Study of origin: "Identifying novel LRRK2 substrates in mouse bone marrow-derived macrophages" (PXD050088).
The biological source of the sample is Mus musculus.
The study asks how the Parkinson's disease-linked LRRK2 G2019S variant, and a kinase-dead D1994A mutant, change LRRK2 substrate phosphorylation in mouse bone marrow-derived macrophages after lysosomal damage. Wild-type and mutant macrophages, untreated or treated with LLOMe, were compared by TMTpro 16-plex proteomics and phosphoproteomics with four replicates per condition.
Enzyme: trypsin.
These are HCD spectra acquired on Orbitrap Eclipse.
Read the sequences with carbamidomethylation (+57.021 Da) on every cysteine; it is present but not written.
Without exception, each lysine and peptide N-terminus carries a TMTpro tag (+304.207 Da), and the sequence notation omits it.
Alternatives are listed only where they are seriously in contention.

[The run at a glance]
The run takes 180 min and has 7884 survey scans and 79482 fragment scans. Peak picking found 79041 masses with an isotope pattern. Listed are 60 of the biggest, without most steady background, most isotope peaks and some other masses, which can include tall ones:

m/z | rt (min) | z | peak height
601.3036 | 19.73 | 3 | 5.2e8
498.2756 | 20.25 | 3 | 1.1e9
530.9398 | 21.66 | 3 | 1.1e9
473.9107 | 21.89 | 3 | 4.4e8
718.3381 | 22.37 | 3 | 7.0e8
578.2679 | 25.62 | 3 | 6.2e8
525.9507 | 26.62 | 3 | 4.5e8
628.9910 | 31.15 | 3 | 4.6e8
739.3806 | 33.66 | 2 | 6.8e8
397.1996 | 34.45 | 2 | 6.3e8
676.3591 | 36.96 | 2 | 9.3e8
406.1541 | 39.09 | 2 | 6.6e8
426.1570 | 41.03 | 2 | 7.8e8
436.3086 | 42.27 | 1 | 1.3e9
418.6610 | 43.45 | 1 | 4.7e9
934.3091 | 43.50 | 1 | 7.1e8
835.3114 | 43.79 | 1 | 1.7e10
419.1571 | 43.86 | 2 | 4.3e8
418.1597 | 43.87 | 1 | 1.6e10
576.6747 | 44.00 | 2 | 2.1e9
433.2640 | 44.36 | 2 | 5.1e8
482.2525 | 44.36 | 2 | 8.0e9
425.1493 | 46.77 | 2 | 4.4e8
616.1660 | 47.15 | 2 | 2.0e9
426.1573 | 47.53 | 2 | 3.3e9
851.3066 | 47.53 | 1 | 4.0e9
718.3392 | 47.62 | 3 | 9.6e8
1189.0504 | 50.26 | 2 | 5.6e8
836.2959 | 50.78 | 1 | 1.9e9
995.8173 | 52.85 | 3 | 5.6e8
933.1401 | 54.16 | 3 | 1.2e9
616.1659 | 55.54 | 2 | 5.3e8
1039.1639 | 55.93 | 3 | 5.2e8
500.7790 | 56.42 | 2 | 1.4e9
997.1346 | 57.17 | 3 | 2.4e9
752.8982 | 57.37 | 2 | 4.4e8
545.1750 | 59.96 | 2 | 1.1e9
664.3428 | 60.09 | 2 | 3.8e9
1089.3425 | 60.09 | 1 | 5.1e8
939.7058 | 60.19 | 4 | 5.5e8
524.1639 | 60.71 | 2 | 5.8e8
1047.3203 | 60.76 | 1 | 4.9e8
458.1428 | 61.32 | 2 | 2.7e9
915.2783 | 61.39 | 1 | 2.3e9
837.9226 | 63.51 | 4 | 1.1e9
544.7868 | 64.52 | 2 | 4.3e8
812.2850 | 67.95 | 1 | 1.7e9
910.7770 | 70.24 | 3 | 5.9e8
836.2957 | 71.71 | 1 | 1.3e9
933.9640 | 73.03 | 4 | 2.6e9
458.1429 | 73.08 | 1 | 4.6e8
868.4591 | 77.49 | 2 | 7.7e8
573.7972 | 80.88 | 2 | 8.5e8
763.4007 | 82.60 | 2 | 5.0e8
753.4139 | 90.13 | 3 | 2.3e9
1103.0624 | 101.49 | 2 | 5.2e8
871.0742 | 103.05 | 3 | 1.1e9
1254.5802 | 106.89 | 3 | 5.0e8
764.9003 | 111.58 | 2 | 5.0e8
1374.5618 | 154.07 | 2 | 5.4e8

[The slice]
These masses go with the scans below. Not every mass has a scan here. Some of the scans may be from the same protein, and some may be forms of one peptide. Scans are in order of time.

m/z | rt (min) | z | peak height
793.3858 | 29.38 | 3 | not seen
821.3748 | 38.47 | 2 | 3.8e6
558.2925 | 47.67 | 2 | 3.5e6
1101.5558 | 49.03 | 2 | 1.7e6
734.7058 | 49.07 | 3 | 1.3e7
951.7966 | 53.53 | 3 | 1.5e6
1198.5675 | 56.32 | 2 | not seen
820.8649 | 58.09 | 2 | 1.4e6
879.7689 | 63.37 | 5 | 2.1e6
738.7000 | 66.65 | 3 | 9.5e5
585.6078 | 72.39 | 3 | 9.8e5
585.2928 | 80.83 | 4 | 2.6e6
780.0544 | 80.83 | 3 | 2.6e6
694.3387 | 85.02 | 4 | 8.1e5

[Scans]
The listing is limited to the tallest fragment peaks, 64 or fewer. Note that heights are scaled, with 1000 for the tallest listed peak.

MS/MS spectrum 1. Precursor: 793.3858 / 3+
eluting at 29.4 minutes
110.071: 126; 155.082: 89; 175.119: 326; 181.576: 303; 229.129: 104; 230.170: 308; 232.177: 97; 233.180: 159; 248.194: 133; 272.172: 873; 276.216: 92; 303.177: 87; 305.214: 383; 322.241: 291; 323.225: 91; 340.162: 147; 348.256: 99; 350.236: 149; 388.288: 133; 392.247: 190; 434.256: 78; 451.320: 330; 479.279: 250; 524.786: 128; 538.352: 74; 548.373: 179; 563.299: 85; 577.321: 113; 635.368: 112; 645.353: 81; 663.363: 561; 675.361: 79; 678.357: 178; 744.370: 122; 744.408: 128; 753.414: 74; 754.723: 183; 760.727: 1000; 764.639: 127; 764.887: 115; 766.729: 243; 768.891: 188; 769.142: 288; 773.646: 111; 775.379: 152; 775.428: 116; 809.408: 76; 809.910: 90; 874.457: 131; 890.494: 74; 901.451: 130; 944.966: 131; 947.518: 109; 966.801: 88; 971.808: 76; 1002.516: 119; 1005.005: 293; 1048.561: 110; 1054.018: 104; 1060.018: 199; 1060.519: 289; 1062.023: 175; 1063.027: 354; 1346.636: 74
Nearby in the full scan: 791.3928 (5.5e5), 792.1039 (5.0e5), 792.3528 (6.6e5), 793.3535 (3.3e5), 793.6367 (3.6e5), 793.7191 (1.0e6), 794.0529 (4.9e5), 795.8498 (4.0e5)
Fragment annotation: {"y1 +R": 175.119, "y2 +P": 272.172, "b1 +S": 392.247, "b2 +S": 479.279, "b4 +PS": 663.363, "b7 +PGG": 874.457, "b8 +Q": 1002.516, "y8-H3PO4": 890.494, "y9-H3PO4": 947.518, "y10-H3PO4": 1048.561, "y10-H3PO4²⁺": 524.786, "y16-H3PO4²⁺": 809.408, "y18-H3PO4²⁺": 901.451, "y19-H3PO4²⁺": 944.966, "b4-H2O": 645.353, "b18-H3PO4²⁺": 1005.005, "a4": 635.368, "precursor-H3PO4³⁺": 760.727, "int(PGGQ)": 340.162, "cleaved tag": 305.214, "y16-H3PO4²⁺ M+1": 809.910}
Candidate sequences: {"SSPSPGGQTETGPQAPRS[+79.9663]PR": "99%"}
From: Zinc finger CCCH domain-containing protein 3 (Zc3h3, Q8CHP0)

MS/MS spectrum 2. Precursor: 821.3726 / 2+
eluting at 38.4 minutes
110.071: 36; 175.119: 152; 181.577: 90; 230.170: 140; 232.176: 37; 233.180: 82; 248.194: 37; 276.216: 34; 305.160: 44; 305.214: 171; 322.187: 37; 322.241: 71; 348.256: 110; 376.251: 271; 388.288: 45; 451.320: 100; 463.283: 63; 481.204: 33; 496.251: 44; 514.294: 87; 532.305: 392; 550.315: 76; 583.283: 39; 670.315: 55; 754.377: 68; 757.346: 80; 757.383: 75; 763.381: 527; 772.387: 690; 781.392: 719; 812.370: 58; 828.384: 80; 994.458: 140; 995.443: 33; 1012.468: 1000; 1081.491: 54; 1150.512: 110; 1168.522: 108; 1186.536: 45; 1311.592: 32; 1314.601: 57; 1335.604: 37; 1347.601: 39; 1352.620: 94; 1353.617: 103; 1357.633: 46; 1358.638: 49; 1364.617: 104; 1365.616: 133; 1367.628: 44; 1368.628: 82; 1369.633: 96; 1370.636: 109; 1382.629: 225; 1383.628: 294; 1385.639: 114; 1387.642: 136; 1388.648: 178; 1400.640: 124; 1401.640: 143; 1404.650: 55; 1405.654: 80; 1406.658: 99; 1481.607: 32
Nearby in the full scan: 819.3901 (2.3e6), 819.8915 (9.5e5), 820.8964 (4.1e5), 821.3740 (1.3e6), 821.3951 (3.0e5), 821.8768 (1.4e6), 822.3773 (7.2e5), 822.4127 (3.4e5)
Fragment annotation: {"y1 +R": 175.119, "y2 +F": 322.187, "y4 +SS": 496.251, "y5 +S": 583.283, "y6 +S": 670.315, "y7 +S": 757.346, "y8 +A": 828.384, "y10 +PS": 1012.468, "b1 +A": 376.251, "b2 +S": 463.283, "y2-NH3": 305.160, "y10-H2O": 994.458, "y10-NH3": 995.443, "y11-H3PO4": 1081.491, "y12-H3PO4": 1168.522, "b3-H3PO4": 532.305, "a1": 348.256, "precursor-H3PO4²⁺": 772.387, "precursor-H2O²⁺": 812.370, "cleaved tag": 305.214}
Candidate sequences: {"ASS[+79.9663]PSASSSSSFR": "98%"}
From: Zinc finger CCCH domain-containing protein 3 (Zc3h3, Q8CHP0)

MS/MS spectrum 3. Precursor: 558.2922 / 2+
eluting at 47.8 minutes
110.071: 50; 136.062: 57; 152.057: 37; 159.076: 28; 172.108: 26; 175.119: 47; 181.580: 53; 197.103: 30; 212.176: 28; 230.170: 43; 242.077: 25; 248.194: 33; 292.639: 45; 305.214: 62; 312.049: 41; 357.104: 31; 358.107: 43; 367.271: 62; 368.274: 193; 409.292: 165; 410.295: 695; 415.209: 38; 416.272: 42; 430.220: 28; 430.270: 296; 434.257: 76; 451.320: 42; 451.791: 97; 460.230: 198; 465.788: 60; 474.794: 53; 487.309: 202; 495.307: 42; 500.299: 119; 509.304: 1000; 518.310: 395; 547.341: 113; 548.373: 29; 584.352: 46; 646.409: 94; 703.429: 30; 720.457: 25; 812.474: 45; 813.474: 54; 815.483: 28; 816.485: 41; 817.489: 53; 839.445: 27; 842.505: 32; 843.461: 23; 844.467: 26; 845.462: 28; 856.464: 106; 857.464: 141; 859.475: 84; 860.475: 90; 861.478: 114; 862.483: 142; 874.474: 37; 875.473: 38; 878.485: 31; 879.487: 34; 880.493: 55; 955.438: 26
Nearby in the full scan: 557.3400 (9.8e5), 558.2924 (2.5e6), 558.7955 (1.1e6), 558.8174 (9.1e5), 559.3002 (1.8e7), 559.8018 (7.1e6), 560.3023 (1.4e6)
Fragment annotation: {"b1 +E": 434.257, "b2 +L": 547.341, "b3 +V": 646.409, "b4 +G": 703.429, "b5²⁺ +R": 430.270, "b6²⁺ +A": 465.788, "y2-H3PO4": 159.076, "y6-H3PO4": 584.352, "b5-NH3": 842.505, "precursor-H3PO4²⁺": 509.304, "cleaved tag": 305.214}
Candidate sequences: {"ELVGRAS[+79.9663]": "98%"}
From: Protein diaphanous homolog 1 (Diaph1, Q5DTQ4)

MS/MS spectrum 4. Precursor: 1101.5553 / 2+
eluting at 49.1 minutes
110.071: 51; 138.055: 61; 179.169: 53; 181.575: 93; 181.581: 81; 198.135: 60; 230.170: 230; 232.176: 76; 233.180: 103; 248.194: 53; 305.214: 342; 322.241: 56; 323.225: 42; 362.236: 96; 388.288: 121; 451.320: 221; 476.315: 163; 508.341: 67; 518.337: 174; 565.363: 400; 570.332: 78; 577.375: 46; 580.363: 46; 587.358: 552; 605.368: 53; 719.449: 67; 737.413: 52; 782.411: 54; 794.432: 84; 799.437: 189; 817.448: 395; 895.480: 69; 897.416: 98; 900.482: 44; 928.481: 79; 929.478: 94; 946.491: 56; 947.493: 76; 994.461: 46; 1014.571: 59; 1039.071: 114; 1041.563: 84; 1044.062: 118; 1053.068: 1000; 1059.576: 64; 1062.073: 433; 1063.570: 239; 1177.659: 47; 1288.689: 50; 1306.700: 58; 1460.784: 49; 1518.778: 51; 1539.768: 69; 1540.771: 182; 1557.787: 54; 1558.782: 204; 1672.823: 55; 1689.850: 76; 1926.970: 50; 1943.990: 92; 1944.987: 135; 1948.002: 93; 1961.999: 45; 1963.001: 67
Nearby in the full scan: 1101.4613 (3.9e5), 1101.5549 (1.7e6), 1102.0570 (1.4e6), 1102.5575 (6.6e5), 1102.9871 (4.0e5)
Fragment annotation: {"y1 +K": 451.320, "y2 +G": 508.341, "y3 +G": 565.363, "y5 +GD": 737.413, "y6 +G": 794.432, "y7 +T": 895.480, "y9 +PA": 1063.570, "b1 +G": 362.236, "b2 +R": 518.337, "b5 +S[+79.9663]PD": 897.416, "b3-H3PO4": 587.358, "b5-H3PO4": 799.437, "b6-H3PO4": 928.481, "b7-H3PO4": 1041.563, "b13-H3PO4": 1539.768, "cleaved tag": 305.214}
Candidate sequences: {"GRS[+79.9663]PDELPATGGDGGK": "95%"}
From: Protein diaphanous homolog 1 (Diaph1, Q5DTQ4)

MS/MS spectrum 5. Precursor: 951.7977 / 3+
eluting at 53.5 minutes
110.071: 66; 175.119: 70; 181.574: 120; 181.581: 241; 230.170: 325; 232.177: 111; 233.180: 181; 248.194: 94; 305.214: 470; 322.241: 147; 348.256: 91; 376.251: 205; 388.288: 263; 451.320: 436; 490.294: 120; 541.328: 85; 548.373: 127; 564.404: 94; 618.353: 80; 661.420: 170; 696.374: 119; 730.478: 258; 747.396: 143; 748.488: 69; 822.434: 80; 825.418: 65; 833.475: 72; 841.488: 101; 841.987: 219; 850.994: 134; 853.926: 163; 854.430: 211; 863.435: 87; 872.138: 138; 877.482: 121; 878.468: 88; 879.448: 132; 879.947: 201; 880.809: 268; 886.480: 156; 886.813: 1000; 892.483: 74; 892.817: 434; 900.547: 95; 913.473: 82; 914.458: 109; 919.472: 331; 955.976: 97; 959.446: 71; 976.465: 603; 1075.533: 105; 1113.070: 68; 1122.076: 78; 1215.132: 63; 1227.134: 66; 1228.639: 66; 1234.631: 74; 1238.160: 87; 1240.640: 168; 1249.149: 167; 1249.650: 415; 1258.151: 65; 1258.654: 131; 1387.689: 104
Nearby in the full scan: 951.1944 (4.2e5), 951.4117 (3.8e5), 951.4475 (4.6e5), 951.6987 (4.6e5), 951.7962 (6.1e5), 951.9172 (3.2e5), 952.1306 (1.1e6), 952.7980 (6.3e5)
Fragment annotation: {"y1 +K": 451.320, "y2 +L": 564.404, "y4 +PS": 748.488, "b1 +A": 376.251, "b2 +N": 490.294, "b3 +Q": 618.353, "b4 +E": 747.396, "b7 +GGD": 976.465, "b8 +V": 1075.533, "b14²⁺": 879.448, "y4-H2O": 730.478, "b7-NH3": 959.446, "a1": 348.256, "cleaved tag": 305.214, "b14²⁺ M+1": 879.947}
Candidate sequences: {"ANQEGGDVPGTRRDS[+79.9663]T[+79.9663]PSLK": "75%", "ANQEGGDVPGTRRDST[+79.9663]PS[+79.9663]LK": "15%", "ANQEGGDVPGTRRDS[+79.9663]TPS[+79.9663]LK": "5%"}
Too few site-determining ions to place the modification firmly.
From: Low density lipoprotein receptor adapter protein 1 (Ldlrap1, Q8C142)

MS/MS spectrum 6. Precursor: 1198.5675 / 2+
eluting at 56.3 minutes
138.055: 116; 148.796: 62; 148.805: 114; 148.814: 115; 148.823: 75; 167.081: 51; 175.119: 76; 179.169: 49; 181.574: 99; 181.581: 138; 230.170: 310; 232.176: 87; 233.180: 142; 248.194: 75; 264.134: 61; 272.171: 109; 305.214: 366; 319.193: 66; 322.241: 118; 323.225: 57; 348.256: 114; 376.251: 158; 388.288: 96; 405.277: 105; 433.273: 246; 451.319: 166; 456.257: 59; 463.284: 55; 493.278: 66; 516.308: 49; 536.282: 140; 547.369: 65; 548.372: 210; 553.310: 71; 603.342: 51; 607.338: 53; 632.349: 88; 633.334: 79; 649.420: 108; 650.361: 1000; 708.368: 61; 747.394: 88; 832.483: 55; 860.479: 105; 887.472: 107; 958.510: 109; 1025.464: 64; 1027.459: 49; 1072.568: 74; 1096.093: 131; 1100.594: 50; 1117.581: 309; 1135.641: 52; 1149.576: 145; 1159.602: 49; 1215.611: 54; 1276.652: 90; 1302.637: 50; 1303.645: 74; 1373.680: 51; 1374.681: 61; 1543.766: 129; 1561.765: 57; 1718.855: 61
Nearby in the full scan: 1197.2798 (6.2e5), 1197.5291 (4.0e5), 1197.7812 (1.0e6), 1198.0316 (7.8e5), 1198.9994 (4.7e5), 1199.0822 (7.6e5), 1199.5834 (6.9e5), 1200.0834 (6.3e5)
Fragment annotation: {"y1 +R": 175.119, "y2 +P": 272.171, "y4 +PS": 456.257, "y5 +P": 553.310, "y6 +P": 650.361, "b1 +Q": 433.273, "y5-NH3": 536.282, "y6-H2O": 632.349, "y6-NH3": 633.334, "y9-H3PO4": 887.472, "y10-H3PO4": 958.510, "y13-H3PO4": 1215.611, "y14-H3PO4": 1302.637, "y15-H3PO4": 1373.680, "b2-CH4SO": 516.308, "b3-CH4SO": 603.342, "b5-CH4SO": 747.394, "b6-CH4SO": 860.479, "a1": 405.277, "cleaved tag": 305.214, "y14-H3PO4 M+1": 1303.645, "y15-H3PO4 M+1": 1374.681}
Candidate sequences: {"QM[+15.9949]SSGLASGAEAPAS[+79.9663]PPPSPR via the M+1 peak": "90%"}
From: Zinc finger CCCH domain-containing protein 3 (Zc3h3, Q8CHP0)

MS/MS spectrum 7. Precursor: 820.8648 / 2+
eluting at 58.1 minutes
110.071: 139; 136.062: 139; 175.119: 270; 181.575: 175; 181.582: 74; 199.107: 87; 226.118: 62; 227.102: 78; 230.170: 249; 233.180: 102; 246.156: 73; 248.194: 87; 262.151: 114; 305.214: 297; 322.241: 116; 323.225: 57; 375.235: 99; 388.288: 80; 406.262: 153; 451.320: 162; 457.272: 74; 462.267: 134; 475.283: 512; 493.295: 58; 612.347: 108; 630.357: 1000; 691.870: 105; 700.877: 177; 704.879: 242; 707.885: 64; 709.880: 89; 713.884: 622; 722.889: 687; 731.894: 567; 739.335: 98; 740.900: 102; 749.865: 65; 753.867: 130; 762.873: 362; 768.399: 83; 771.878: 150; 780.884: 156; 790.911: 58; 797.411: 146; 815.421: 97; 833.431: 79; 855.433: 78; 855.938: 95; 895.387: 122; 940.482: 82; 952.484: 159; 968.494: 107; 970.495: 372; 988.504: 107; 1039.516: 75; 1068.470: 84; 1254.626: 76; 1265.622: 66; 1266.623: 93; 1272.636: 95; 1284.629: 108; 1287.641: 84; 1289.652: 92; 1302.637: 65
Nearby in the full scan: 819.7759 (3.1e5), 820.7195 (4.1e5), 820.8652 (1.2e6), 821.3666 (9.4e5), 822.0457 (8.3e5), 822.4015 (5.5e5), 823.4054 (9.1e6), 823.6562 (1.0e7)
Fragment annotation: {"y1 +R": 175.119, "y2 +S": 262.151, "y3 +L": 375.235, "y4 +S": 462.267, "y6 +PA": 630.357, "y10": 1068.470, "b1 +T": 406.262, "y6-H2O": 612.347, "y10-H3PO4": 970.495, "b2-H3PO4": 475.283, "b4-H2O": 739.335, "precursor-H3PO4²⁺": 771.878, "cleaved tag": 305.214}
Candidate sequences: {"TS[+79.9663]PSSS[+79.9663]PASLSR": "75%", "TS[+79.9663]PS[+79.9663]SSPASLSR": "15%", "TS[+79.9663]PSS[+79.9663]SPASLSR": "5%"}
Too few site-determining ions to place the modification firmly.
From: Choline-phosphate cytidylyltransferase A (Pcyt1a, P49586)

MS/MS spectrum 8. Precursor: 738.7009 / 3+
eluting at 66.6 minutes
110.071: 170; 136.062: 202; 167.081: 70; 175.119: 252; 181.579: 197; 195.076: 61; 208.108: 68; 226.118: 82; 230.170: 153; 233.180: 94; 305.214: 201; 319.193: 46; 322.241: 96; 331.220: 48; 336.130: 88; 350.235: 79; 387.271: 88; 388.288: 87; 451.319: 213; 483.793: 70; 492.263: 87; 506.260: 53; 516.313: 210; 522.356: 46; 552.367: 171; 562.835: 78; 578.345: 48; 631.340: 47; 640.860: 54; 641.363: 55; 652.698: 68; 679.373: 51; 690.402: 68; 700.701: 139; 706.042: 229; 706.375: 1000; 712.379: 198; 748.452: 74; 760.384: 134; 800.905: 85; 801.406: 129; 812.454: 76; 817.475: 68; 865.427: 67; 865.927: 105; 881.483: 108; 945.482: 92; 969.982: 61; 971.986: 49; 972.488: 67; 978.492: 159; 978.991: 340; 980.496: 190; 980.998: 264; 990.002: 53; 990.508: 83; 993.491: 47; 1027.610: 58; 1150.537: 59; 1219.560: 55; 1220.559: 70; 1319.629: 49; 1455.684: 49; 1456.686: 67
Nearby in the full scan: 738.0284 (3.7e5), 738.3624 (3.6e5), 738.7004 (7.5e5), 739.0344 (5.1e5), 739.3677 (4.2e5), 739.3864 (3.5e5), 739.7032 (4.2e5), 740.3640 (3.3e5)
Fragment annotation: {"y1 +R": 175.119, "y3 +IV": 387.271, "y4 +E": 516.313, "y5 +D": 631.340, "y6 +E": 760.384, "y9 +FQD": 1150.537, "b3²⁺ +SIR": 331.220, "y10-H3PO4": 1219.560, "y12-H3PO4": 1455.684, "b6-H3PO4²⁺": 483.793, "b11-H3PO4²⁺": 800.905, "b12-H3PO4²⁺": 865.427, "precursor-H3PO4³⁺": 706.042, "Imm-H": 110.071, "cleaved tag": 305.214, "b11-H3PO4²⁺ M+1": 801.406, "b12-H3PO4²⁺ M+1": 865.927, "y10-H3PO4 M+1": 1220.559, "y12-H3PO4 M+1": 1456.686}
Candidate sequences: {"SIRHVS[+79.9663]FQDEDEIVR": "99%"}
From: Sprouty-related, EVH1 domain-containing protein 1 (Spred1, Q924S8)

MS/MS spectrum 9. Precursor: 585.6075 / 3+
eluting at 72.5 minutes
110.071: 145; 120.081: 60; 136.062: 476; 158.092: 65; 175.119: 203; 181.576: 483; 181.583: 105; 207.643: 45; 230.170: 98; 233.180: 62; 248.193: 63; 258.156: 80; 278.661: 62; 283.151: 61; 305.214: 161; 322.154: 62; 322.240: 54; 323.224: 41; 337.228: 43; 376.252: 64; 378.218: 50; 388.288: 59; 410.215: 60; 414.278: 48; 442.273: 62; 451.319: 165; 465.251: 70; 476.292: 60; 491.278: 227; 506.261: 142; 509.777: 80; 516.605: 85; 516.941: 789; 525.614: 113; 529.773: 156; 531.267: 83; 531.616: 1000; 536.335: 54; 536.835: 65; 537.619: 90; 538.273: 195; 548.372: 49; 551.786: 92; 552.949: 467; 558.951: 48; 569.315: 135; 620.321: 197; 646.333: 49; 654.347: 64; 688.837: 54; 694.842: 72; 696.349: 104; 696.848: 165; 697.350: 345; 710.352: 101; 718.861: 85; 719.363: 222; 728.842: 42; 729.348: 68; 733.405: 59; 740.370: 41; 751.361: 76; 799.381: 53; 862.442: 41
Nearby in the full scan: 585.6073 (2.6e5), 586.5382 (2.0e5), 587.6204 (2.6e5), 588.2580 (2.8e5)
Fragment annotation: {"y1 +R": 175.119, "y2 +M[+15.9949]": 322.154, "b1 +A": 376.252, "b2 +D": 491.278, "b3 +E": 620.321, "b4 +L": 733.405, "b5 +E": 862.442, "b6²⁺ +R": 509.777, "y1-NH3": 158.092, "y2-CH4SO": 258.156, "precursor-H3PO4³⁺": 552.949, "Imm-F": 120.081, "cleaved tag": 305.214}
Candidate sequences: {"ADELERFTS[+79.9663]M[+15.9949]R": "75%", "ADELERFT[+79.9663]SM[+15.9949]R": "25%"}
Too few site-determining ions to place the modification firmly.
From: Protein diaphanous homolog 1 (Diaph1, Q5DTQ4)

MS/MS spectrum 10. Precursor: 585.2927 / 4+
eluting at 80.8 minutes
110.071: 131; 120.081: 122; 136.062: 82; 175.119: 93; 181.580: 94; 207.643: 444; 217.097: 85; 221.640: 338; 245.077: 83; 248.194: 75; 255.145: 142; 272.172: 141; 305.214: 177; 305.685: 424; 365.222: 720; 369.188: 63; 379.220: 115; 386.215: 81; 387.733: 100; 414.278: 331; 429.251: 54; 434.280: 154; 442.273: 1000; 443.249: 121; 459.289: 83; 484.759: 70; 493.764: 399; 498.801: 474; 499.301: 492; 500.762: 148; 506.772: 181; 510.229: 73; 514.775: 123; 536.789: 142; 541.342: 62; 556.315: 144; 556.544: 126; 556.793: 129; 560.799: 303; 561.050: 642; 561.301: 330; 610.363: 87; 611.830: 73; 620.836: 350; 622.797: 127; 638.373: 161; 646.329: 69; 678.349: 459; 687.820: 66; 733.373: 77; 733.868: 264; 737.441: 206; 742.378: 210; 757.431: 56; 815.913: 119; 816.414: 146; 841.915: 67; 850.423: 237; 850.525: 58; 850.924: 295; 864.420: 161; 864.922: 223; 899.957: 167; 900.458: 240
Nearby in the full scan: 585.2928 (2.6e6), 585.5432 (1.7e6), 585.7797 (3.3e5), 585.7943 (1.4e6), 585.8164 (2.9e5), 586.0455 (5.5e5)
Fragment annotation: {"y1 +R": 175.119, "y2 +P": 272.172, "y3 +N": 386.215, "y4 +I": 499.301, "y7²⁺ +IVR": 434.280, "y8²⁺ +E": 498.801, "y9²⁺ +D": 556.315, "y10²⁺ +E": 620.836, "y11²⁺ +D": 678.349, "y12²⁺ +Q": 742.378, "y13²⁺ +F": 815.913, "b1 +H": 442.273, "b1²⁺": 221.640, "b2 +V": 541.342, "y2-NH3": 255.145, "y3-NH3": 369.188, "y5-NH3": 638.373, "y6-NH3": 737.441, "y7-NH3": 850.525, "y10-H2O²⁺": 611.830, "y12-H2O²⁺": 733.373, "y12-NH3²⁺": 733.868, "y14-H3PO4²⁺": 850.423, "y15-H3PO4²⁺": 899.957, "b3-H3PO4": 610.363, "b3-H3PO4²⁺": 305.685, "b4-H3PO4": 757.431, "b4-H3PO4²⁺": 379.220, "b5-H3PO4²⁺": 443.249, "b6-H3PO4²⁺": 500.762, "b8-H3PO4²⁺": 622.797, "a1": 414.278, "precursor-H3PO4⁴⁺": 560.799, "int(DE)": 245.077, "Imm-H": 110.071, "Imm-F": 120.081, "cleaved tag": 305.214, "precursor-H3PO4⁴⁺ M+1": 561.050, "precursor-H3PO4⁴⁺ M+2": 561.301, "y13²⁺ M+1": 816.414, "y14-H3PO4²⁺ M+1": 850.924, "y15-H3PO4²⁺ M+1": 900.458}
Candidate sequences: {"HVS[+79.9663]FQDEDEIVRINPR": "99%"}
From: Sprouty-related, EVH1 domain-containing protein 1 (Spred1, Q924S8)

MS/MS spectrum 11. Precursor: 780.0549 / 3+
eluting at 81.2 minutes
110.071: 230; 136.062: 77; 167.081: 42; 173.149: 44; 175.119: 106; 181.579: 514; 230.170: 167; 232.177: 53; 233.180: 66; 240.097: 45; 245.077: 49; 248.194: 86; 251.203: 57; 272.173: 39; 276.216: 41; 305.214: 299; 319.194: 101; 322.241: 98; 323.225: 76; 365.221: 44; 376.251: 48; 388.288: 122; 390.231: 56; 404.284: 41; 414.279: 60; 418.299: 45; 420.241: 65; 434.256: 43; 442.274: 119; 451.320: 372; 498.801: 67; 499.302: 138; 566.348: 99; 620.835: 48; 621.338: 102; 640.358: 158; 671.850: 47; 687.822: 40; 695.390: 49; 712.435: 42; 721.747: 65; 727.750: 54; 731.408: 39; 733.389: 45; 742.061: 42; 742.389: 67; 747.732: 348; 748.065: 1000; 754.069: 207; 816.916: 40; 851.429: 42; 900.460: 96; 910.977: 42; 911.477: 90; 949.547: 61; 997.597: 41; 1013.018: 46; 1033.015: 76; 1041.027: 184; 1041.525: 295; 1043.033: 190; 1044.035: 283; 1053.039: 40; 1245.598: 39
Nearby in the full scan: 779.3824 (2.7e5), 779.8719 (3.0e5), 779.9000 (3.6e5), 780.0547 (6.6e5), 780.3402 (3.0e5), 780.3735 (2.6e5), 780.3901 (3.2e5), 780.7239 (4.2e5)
Same neutral mass as scan 10, in a different charge state and at about the same time. The peaks in common include that scan's b1, y1, y2, y4, y8²⁺, y10²⁺ and y12²⁺.
Fragment annotation: {"y1 +R": 175.119, "y2 +P": 272.173, "y4 +IN": 499.302, "y8²⁺": 498.801, "y10²⁺ +ED": 620.835, "y12²⁺ +QD": 742.389, "b1 +H": 442.274, "a1": 414.279, "Imm-H": 110.071, "cleaved tag": 305.214}
Candidate sequences: {"HVS[+79.9663]FQDEDEIVRINPR": "90%"}
From: Sprouty-related, EVH1 domain-containing protein 1 (Spred1, Q924S8)

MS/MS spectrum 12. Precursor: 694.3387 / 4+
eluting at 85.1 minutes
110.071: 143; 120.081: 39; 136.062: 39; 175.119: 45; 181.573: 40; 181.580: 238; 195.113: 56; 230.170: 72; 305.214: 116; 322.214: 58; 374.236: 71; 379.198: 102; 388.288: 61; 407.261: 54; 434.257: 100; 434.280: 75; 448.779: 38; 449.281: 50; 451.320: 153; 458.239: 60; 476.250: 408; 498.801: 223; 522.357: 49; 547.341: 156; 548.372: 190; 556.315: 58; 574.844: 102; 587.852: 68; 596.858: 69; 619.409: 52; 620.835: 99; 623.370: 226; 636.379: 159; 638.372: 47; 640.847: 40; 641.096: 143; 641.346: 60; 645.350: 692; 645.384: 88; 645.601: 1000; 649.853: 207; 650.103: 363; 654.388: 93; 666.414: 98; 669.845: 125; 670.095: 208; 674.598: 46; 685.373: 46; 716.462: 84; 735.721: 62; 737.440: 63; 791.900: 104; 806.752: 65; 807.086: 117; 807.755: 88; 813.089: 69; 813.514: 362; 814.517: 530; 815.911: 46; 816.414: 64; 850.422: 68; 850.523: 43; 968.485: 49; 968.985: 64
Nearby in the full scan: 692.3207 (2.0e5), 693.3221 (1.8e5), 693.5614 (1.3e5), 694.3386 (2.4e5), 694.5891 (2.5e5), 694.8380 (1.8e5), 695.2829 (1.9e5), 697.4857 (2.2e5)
Compared with scan 11, this peptide measures about 436.18 Da heavier. Shared peaks include that scan's y1, y8²⁺ and y10²⁺.
Fragment annotation: {"y1 +R": 175.119, "y7²⁺": 434.280, "y8²⁺ +E": 498.801, "y9²⁺ +D": 556.315, "y10²⁺ +E": 620.835, "y13²⁺ +FQD": 815.911, "y5-NH3": 638.372, "y6-NH3": 737.440, "y7-NH3": 850.523, "y14-H3PO4²⁺": 850.422, "y16-H3PO4²⁺": 968.485, "b3-H3PO4²⁺": 322.214, "precursor-H3PO4⁴⁺": 669.845, "Imm-H": 110.071, "Imm-F": 120.081, "cleaved tag": 305.214, "precursor-H3PO4⁴⁺ M+1": 670.095, "y13²⁺ M+1": 816.414, "y16-H3PO4²⁺ M+1": 968.985}
Candidate sequences: {"S[+79.9663]IRHVS[+79.9663]FQDEDEIVRINPR": "90%"}
From: Sprouty-related, EVH1 domain-containing protein 1 (Spred1, Q924S8)

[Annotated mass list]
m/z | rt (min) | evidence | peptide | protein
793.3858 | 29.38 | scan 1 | SSPSPGGQTETGPQAPRS[+79.9663]PR | Zc3h3
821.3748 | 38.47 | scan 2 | ASS[+79.9663]PSASSSSSFR | Zc3h3
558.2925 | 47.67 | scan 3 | ELVGRAS[+79.9663] | Diaph1
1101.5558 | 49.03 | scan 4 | GRS[+79.9663]PDELPATGGDGGK | Diaph1
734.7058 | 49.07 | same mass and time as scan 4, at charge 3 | GRS[+79.9663]PDELPATGGDGGK | Diaph1
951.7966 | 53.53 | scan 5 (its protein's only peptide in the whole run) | ANQEGGDVPGTRRDS[+79.9663]T[+79.9663]PSLK (site uncertain) | Ldlrap1 (rests on one peptide)
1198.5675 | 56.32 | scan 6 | QM[+15.9949]SSGLASGAEAPAS[+79.9663]PPPSPR via the M+1 peak | Zc3h3
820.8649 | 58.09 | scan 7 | TS[+79.9663]PSSS[+79.9663]PASLSR (site uncertain) | Pcyt1a
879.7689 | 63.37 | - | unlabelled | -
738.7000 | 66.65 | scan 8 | SIRHVS[+79.9663]FQDEDEIVR | Spred1
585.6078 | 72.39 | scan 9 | ADELERFTS[+79.9663]M[+15.9949]R (site uncertain) | Diaph1
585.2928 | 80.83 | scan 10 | HVS[+79.9663]FQDEDEIVRINPR | Spred1
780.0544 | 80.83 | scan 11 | HVS[+79.9663]FQDEDEIVRINPR | Spred1
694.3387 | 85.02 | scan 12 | S[+79.9663]IRHVS[+79.9663]FQDEDEIVRINPR | Spred1

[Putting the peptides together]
- Scans 1, 2 and 6: 3 peptides of Zinc finger CCCH domain-containing protein 3 (Zc3h3, Q8CHP0). These scans cover residues 378-390, 837-857 and 917-936 of its 950 residues.
- Scans 3, 4 and 9: 3 peptides of Protein diaphanous homolog 1 (Diaph1, Q5DTQ4). These scans cover residues 41-56, 67-77 and 1279-1285 of its 1285 residues.
- Scans 8, 10, 11 and 12: 3 peptides of Sprouty-related, EVH1 domain-containing protein 1 (Spred1, Q924S8). These scans cover residues 234-252 of its 444 residues.